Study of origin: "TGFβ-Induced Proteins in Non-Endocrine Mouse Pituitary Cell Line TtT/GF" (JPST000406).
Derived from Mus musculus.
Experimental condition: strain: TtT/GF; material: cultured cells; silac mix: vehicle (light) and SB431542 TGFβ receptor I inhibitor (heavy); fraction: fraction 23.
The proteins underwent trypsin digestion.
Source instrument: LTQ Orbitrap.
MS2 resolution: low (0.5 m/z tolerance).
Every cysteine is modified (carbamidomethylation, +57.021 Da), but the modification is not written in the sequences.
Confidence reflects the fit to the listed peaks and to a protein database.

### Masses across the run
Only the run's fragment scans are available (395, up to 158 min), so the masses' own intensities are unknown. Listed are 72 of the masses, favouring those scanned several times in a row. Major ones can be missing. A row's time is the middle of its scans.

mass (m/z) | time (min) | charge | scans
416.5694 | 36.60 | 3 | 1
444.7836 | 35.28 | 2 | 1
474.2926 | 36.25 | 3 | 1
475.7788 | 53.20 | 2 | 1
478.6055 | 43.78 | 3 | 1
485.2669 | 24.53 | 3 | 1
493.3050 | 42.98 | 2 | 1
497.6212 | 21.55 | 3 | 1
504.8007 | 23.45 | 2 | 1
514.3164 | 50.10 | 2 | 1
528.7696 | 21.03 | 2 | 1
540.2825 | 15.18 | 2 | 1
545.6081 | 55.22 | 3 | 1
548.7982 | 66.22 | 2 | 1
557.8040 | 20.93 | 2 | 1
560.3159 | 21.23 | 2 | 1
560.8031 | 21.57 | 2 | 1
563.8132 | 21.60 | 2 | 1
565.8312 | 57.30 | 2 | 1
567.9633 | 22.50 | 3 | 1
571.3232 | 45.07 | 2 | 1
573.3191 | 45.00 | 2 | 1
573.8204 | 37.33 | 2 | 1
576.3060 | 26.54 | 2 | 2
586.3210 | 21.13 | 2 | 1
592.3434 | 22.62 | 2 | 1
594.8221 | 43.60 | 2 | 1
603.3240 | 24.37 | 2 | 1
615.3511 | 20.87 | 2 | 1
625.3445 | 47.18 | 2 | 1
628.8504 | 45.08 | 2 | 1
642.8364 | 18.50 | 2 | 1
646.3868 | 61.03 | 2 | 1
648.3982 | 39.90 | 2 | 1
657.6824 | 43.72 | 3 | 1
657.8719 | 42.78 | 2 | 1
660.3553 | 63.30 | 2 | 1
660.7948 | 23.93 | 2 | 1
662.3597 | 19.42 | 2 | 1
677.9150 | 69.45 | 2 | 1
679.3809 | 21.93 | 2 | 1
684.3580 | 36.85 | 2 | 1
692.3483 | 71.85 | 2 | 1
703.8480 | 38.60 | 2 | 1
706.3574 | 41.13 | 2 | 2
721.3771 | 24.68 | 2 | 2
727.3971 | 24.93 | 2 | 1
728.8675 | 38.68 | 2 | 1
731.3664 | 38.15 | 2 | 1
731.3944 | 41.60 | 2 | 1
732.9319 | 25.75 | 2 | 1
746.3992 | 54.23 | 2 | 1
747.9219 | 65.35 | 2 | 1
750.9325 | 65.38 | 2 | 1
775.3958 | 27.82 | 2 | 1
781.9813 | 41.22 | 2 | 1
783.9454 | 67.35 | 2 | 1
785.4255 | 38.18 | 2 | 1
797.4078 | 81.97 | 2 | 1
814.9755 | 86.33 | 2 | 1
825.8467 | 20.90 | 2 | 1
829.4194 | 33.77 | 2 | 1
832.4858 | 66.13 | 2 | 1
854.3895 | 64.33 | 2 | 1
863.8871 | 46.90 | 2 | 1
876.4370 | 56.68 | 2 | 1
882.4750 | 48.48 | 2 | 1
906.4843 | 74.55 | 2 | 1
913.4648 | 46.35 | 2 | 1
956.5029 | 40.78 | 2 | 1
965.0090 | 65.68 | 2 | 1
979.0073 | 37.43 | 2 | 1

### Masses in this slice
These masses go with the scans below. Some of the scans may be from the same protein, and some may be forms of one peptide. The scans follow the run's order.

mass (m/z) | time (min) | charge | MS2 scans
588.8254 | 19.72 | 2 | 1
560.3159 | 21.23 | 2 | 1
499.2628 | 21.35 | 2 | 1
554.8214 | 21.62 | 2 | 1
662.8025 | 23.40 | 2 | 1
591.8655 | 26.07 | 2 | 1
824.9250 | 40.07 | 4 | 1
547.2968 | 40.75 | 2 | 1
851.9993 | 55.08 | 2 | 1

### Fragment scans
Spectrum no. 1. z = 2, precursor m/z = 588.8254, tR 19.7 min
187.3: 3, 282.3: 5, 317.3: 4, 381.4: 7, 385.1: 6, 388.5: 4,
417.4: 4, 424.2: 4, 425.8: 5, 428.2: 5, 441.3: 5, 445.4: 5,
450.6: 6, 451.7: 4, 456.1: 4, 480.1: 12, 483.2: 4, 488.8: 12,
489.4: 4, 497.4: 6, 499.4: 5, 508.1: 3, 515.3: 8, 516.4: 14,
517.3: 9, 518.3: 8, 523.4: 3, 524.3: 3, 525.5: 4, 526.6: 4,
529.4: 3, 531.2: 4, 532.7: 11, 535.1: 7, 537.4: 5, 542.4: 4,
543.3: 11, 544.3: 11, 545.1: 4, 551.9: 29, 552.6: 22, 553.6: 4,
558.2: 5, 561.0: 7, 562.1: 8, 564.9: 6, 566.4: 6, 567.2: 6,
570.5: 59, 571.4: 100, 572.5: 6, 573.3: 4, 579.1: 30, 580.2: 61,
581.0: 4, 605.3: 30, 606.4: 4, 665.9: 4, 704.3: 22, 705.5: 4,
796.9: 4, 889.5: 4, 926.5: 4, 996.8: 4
Best candidate: LSSNAVSHVTR[Label:13C(6)]
Match probability: 99%
Annotated peaks: {"y2": 282.3, "y3": 381.4, "b4-NH3": 385.1, "b5-NH3": 456.1, "y9++": 488.8, "y10++": 532.7, "a6": 544.3, "precursor-H2O++": 580.2, "y5": 605.3, "y5 iso1": 606.4, "y6": 704.3, "y6 iso1": 705.5, "y8": 889.5}

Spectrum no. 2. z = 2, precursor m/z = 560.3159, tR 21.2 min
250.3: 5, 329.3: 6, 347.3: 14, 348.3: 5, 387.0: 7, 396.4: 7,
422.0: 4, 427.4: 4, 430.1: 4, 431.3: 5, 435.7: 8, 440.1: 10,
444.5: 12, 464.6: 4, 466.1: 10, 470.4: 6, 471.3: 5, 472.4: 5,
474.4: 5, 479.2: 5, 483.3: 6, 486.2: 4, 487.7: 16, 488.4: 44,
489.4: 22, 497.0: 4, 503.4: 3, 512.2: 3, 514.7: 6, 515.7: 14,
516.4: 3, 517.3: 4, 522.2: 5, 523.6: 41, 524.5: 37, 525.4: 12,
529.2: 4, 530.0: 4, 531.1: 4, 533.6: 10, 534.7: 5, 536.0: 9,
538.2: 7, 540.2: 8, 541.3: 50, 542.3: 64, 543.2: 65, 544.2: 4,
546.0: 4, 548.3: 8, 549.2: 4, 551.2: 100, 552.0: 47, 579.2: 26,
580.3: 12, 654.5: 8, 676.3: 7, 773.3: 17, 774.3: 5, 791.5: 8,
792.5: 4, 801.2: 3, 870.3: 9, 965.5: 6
Best candidate: GPSSHLPPPPK[Label:13C(6)]
Match probability: 99%
Annotated peaks: {"y2": 250.3, "y3": 347.3, "y8++": 440.1, "y4": 444.5, "b5": 466.1, "y5": 541.3, "precursor-H2O++": 551.2, "b6": 579.2, "b6 iso1": 580.3, "y6": 654.5, "b7": 676.3, "b8": 773.3, "b8 iso1": 774.3, "y7": 791.5, "y7 iso1": 792.5, "b9": 870.3, "y9": 965.5}

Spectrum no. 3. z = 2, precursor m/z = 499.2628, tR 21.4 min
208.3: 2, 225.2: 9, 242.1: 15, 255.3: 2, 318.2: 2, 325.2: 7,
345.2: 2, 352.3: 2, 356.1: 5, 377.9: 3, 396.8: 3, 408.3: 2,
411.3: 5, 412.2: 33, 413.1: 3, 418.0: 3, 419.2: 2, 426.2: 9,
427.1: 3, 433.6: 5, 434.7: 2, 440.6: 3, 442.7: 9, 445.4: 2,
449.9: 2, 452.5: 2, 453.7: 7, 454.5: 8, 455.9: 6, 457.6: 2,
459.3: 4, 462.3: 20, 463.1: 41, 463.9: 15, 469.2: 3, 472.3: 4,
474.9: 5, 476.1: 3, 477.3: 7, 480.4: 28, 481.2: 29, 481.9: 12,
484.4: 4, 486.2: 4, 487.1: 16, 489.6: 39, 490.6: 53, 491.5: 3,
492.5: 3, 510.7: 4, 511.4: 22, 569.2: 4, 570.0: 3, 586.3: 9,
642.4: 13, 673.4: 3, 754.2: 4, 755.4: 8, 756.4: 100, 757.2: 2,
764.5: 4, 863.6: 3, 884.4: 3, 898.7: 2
Best candidate: IQNMVSSGR[Label:13C(6)]
Match probability: 99%
Annotated peaks: {"b2-NH3": 225.2, "b2": 242.1, "y3": 325.2, "b3": 356.1, "y4": 412.2, "y4 iso1": 413.1, "y8++": 442.7, "b4-H2O": 469.2, "b4": 487.1, "precursor-H2O++": 490.6, "y5": 511.4, "b5-NH3": 569.2, "b5": 586.3, "y6": 642.4, "b6": 673.4, "y7": 756.4, "y7 iso1": 757.2, "y8": 884.4}

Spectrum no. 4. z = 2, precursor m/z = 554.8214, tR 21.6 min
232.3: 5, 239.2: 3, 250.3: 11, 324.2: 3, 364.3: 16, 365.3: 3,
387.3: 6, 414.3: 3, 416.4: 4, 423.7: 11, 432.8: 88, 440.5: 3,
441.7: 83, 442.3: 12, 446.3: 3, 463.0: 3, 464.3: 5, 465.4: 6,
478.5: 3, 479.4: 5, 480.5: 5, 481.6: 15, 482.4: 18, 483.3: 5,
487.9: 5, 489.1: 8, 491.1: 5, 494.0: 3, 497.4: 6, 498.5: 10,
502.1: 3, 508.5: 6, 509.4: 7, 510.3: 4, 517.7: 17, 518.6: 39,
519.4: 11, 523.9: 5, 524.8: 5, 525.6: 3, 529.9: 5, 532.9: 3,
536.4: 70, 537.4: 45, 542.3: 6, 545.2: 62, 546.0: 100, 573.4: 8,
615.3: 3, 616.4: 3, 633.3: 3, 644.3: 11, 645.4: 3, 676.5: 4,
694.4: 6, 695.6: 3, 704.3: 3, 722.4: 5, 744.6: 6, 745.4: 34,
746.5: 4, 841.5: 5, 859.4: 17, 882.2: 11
Best candidate: ILHTAWHPK[Label:13C(6)]
Match probability: 99%
Annotated peaks: {"y2-H2O": 232.3, "y2": 250.3, "b3": 364.3, "b3 iso1": 365.3, "y3": 387.3, "y7++": 441.7, "b4": 465.4, "y8++": 498.5, "b5": 536.4, "precursor-H2O++": 546.0, "y4": 573.4, "y5": 644.3, "y5 iso1": 645.4, "b6-H2O": 704.3, "b6": 722.4, "y6": 745.4, "y6 iso1": 746.5, "b7-H2O": 841.5, "b7": 859.4, "y7": 882.2}

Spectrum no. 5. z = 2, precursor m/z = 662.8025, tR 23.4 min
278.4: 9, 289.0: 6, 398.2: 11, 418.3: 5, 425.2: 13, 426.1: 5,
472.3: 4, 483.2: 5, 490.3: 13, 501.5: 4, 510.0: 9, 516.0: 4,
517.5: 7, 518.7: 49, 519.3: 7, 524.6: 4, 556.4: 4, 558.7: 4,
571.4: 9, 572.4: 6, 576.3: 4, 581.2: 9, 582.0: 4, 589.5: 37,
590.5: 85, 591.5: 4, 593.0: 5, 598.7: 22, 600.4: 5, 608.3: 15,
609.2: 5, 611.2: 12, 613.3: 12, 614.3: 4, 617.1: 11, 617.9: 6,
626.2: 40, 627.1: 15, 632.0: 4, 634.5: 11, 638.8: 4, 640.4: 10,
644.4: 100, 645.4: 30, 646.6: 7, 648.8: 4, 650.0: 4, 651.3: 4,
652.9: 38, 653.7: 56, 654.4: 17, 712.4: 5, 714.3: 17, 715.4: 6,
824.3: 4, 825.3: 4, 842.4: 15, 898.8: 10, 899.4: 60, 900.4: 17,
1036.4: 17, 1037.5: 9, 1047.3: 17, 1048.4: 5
Best candidate: GACHGQTGMFPR[Label:13C(6)]
Match probability: 99%
Annotated peaks: {"b3": 289.0, "y3": 425.2, "b4": 426.1, "b5": 483.2, "y9++": 518.7, "y4": 556.4, "y10++": 598.7, "b6": 611.2, "y5": 613.3, "y5 iso1": 614.3, "y11++": 634.5, "precursor-H2O++": 653.7, "y6": 714.3, "y6 iso1": 715.4, "y7-H2O": 824.3, "y7-NH3": 825.3, "y7": 842.4, "y8": 899.4, "y9": 1036.4, "y9 iso1": 1037.5, "b10": 1047.3, "b10 iso1": 1048.4}

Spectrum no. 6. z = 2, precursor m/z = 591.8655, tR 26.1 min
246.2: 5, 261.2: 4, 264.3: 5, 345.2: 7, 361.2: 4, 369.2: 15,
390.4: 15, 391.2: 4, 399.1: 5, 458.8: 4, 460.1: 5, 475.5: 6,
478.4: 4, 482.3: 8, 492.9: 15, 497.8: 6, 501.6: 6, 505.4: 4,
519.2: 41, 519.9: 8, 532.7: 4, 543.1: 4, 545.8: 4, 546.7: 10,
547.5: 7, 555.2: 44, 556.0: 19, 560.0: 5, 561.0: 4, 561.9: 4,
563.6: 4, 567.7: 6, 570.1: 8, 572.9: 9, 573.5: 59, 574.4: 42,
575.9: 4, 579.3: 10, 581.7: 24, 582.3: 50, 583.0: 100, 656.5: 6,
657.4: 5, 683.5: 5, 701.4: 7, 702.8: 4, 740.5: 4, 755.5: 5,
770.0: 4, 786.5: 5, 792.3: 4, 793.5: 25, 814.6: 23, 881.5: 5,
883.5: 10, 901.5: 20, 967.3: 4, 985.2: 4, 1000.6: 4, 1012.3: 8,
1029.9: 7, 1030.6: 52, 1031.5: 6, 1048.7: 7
Best candidate: LNR[Label:13C(6)]PLTLSEK[Label:13C(6)]
Match probability: 99%
Annotated peaks: {"y3": 369.2, "b3": 390.4, "b3 iso1": 391.2, "y8++": 478.4, "y4": 482.3, "precursor-H2O++": 583.0, "b6-H2O": 683.5, "b6": 701.4, "a7": 786.5, "y7": 793.5, "b7": 814.6, "b8-H2O": 883.5, "b8": 901.5, "b9": 1030.6, "b9 iso1": 1031.5}

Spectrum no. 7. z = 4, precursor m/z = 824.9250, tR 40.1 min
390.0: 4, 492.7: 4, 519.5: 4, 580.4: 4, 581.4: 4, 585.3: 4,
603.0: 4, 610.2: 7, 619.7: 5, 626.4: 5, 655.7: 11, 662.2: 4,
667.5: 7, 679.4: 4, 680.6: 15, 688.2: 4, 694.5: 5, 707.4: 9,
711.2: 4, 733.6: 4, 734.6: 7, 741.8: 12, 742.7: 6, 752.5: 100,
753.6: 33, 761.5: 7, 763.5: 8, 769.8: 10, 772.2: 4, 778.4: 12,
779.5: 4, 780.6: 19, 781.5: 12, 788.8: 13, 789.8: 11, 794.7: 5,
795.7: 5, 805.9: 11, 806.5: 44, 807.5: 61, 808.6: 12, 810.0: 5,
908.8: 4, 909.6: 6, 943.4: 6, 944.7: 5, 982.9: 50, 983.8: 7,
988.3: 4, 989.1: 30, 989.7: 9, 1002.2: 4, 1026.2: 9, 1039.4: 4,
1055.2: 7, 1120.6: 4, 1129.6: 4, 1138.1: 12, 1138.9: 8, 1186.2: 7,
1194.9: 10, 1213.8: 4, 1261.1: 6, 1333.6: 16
Best candidate: GFQPSR[Label:13C(6)]PTAQQEPDGK[Label:13C(6)]PASSPVIMASQTTHK[Label:13C(6)]
Match probability: 90%
Annotated peaks: {"y19+++": 655.7, "b6-NH3": 662.2, "b12++": 667.5, "b6": 679.4, "y6": 707.4, "y7": 778.4, "y7 iso1": 779.5, "y23+++": 807.5, "y19++": 982.9, "y28+++": 989.1, "b22++": 1138.1, "b23++": 1194.9, "y24++": 1261.1, "b12": 1333.6}

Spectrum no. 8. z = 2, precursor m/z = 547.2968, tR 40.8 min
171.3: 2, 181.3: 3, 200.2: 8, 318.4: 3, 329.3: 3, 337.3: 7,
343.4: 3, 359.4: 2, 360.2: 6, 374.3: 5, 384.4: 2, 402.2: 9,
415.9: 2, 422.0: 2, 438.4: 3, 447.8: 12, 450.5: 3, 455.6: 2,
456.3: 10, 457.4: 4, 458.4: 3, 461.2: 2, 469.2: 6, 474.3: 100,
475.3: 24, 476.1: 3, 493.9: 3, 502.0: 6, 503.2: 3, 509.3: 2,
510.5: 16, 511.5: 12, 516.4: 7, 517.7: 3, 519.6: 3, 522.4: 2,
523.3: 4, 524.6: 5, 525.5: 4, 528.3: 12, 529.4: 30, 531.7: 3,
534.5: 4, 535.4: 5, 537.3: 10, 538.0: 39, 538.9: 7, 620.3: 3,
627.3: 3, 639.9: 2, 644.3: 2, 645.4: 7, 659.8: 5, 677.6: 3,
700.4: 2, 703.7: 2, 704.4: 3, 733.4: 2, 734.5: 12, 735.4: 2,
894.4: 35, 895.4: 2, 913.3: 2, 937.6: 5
Best candidate: AQCGGGLLGVR[Label:13C(6)]
Match probability: 99%
Annotated peaks: {"y1": 181.3, "b2": 200.2, "y3": 337.3, "b3": 360.2, "y9++": 447.8, "y4": 450.5, "b5-H2O": 456.3, "b5": 474.3, "b5 iso1": 475.3, "precursor-H2O++": 538.0, "b7-NH3": 627.3, "b7": 644.3, "y7": 677.6, "y8": 734.5, "y8 iso1": 735.4, "y9": 894.4, "y9 iso1": 895.4}

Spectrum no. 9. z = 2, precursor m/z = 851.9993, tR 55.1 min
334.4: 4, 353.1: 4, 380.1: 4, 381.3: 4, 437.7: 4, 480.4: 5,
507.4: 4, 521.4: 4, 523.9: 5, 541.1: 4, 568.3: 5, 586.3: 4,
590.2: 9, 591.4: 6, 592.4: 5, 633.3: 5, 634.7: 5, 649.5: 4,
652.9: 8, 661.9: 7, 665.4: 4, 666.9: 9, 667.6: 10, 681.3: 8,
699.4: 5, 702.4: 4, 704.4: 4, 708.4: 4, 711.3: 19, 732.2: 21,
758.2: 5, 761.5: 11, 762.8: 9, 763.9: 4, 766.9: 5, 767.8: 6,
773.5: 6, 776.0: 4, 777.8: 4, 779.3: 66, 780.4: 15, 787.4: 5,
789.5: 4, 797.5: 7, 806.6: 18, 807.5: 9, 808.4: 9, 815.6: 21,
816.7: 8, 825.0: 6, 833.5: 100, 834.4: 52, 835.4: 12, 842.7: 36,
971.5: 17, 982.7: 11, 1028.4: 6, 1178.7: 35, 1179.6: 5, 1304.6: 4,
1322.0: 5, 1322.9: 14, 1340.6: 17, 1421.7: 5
Best candidate: APLVGSPVHLGPSQPLK[Label:13C(6)]
Match probability: 99%
Annotated peaks: {"a4": 353.1, "b4": 381.3, "b6-H2O": 507.4, "y11++": 590.2, "y12++": 633.3, "y13-H2O++": 652.9, "y14++": 711.3, "y7": 732.2, "precursor-H2O++": 842.7, "b10": 971.5, "y9": 982.7, "y11": 1178.7, "y11 iso1": 1179.6, "y13-H2O": 1304.6, "y13": 1322.9, "b14": 1340.6, "y14": 1421.7}

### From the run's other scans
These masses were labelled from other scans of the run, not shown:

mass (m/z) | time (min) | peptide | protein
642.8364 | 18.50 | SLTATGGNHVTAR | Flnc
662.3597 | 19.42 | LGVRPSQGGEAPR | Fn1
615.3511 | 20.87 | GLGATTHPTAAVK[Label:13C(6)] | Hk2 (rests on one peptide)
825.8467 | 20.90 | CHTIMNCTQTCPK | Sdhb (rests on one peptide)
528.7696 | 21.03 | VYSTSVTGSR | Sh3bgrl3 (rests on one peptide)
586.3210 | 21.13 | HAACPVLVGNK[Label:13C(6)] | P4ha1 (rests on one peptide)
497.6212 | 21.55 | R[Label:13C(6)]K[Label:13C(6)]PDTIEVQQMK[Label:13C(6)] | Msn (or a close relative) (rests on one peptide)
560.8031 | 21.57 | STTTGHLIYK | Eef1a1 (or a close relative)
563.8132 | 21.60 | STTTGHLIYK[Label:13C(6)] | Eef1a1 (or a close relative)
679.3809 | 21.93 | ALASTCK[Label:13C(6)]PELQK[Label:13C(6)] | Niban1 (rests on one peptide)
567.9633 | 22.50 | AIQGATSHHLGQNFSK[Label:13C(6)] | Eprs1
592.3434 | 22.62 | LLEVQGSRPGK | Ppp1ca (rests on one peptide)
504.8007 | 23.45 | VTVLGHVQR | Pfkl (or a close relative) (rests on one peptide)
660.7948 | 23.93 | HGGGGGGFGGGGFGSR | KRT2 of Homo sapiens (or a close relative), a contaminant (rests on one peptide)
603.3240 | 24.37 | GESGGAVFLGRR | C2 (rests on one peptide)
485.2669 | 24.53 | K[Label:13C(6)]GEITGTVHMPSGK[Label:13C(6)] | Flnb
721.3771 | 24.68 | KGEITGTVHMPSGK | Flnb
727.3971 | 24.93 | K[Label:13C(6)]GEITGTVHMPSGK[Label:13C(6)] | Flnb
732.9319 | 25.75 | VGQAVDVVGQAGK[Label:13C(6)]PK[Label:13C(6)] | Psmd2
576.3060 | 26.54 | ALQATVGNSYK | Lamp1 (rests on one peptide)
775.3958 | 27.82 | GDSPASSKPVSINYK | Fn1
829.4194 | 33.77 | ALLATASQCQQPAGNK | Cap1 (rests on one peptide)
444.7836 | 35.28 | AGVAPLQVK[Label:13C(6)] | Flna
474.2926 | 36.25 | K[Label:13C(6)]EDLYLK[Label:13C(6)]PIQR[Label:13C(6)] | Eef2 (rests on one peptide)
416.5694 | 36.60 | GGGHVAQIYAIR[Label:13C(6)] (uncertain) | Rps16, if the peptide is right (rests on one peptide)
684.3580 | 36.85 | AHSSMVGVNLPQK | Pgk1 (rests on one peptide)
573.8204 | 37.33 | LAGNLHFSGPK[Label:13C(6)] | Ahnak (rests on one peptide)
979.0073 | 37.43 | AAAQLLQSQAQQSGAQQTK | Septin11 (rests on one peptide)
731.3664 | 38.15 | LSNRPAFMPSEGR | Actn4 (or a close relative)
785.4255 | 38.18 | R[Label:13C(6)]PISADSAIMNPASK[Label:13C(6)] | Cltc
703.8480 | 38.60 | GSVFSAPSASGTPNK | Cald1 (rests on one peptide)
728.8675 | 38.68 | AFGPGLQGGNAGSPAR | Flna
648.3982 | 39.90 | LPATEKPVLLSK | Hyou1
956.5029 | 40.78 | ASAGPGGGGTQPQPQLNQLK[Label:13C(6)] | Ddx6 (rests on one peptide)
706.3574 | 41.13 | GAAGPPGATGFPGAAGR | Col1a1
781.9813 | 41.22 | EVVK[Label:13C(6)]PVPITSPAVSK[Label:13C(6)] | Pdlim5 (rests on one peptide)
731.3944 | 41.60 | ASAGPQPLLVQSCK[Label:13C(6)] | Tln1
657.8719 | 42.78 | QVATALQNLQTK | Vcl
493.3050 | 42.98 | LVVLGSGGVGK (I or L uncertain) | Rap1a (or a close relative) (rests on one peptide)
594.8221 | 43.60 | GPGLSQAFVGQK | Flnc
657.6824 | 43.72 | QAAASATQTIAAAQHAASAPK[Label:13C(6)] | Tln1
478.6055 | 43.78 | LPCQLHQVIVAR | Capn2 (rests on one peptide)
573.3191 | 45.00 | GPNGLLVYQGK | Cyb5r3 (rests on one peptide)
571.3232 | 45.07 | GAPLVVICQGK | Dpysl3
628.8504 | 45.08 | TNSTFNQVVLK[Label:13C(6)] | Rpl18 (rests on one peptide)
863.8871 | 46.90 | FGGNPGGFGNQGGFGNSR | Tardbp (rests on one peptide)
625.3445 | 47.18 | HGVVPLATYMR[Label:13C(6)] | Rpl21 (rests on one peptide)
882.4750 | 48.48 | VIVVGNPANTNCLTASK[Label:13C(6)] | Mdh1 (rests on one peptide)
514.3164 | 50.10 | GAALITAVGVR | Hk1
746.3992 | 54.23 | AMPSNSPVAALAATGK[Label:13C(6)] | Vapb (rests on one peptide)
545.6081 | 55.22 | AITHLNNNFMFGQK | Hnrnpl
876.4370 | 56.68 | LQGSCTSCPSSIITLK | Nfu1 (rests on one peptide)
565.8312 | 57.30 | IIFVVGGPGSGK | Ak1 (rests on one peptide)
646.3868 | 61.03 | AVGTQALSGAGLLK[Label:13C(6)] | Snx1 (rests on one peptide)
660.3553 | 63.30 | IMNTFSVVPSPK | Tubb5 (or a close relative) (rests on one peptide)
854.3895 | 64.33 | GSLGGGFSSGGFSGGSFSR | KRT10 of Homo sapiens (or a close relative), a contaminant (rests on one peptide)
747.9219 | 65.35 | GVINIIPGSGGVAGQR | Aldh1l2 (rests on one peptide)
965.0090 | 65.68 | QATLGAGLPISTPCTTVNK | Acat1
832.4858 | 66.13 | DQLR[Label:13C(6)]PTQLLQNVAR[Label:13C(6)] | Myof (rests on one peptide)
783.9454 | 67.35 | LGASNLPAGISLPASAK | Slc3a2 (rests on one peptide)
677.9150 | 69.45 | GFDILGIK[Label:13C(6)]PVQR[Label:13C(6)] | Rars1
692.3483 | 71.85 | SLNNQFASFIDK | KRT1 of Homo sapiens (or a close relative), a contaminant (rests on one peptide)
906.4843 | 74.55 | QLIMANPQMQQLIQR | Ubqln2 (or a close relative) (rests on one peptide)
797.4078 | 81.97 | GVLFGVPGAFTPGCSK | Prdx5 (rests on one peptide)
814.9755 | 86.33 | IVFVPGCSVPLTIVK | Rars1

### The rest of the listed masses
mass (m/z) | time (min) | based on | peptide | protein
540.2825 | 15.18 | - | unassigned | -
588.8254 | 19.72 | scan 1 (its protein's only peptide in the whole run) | LSSNAVSHVTR[Label:13C(6)] | Ddx50 (rests on one peptide)
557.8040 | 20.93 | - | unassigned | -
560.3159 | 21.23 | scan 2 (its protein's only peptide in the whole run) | GPSSHLPPPPK[Label:13C(6)] | Prrc2c (rests on one peptide)
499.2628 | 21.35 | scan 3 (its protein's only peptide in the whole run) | IQNMVSSGR[Label:13C(6)] | Mthfd1l (rests on one peptide)
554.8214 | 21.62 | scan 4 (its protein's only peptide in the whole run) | ILHTAWHPK[Label:13C(6)] | Ppp2r2a (rests on one peptide)
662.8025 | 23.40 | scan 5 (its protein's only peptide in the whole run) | GACHGQTGMFPR[Label:13C(6)] | Grb2 (rests on one peptide)
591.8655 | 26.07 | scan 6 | LNR[Label:13C(6)]PLTLSEK[Label:13C(6)] | Aco2
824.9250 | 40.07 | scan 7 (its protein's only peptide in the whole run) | GFQPSR[Label:13C(6)]PTAQQEPDGK[Label:13C(6)]PASSPVIMASQTTHK[Label:13C(6)] | Copb2 (rests on one peptide)
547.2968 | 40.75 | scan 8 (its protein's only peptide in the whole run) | AQCGGGLLGVR[Label:13C(6)] | Vcan (rests on one peptide)
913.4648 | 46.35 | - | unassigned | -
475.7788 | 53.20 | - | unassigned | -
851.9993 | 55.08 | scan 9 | APLVGSPVHLGPSQPLK[Label:13C(6)] | Nes
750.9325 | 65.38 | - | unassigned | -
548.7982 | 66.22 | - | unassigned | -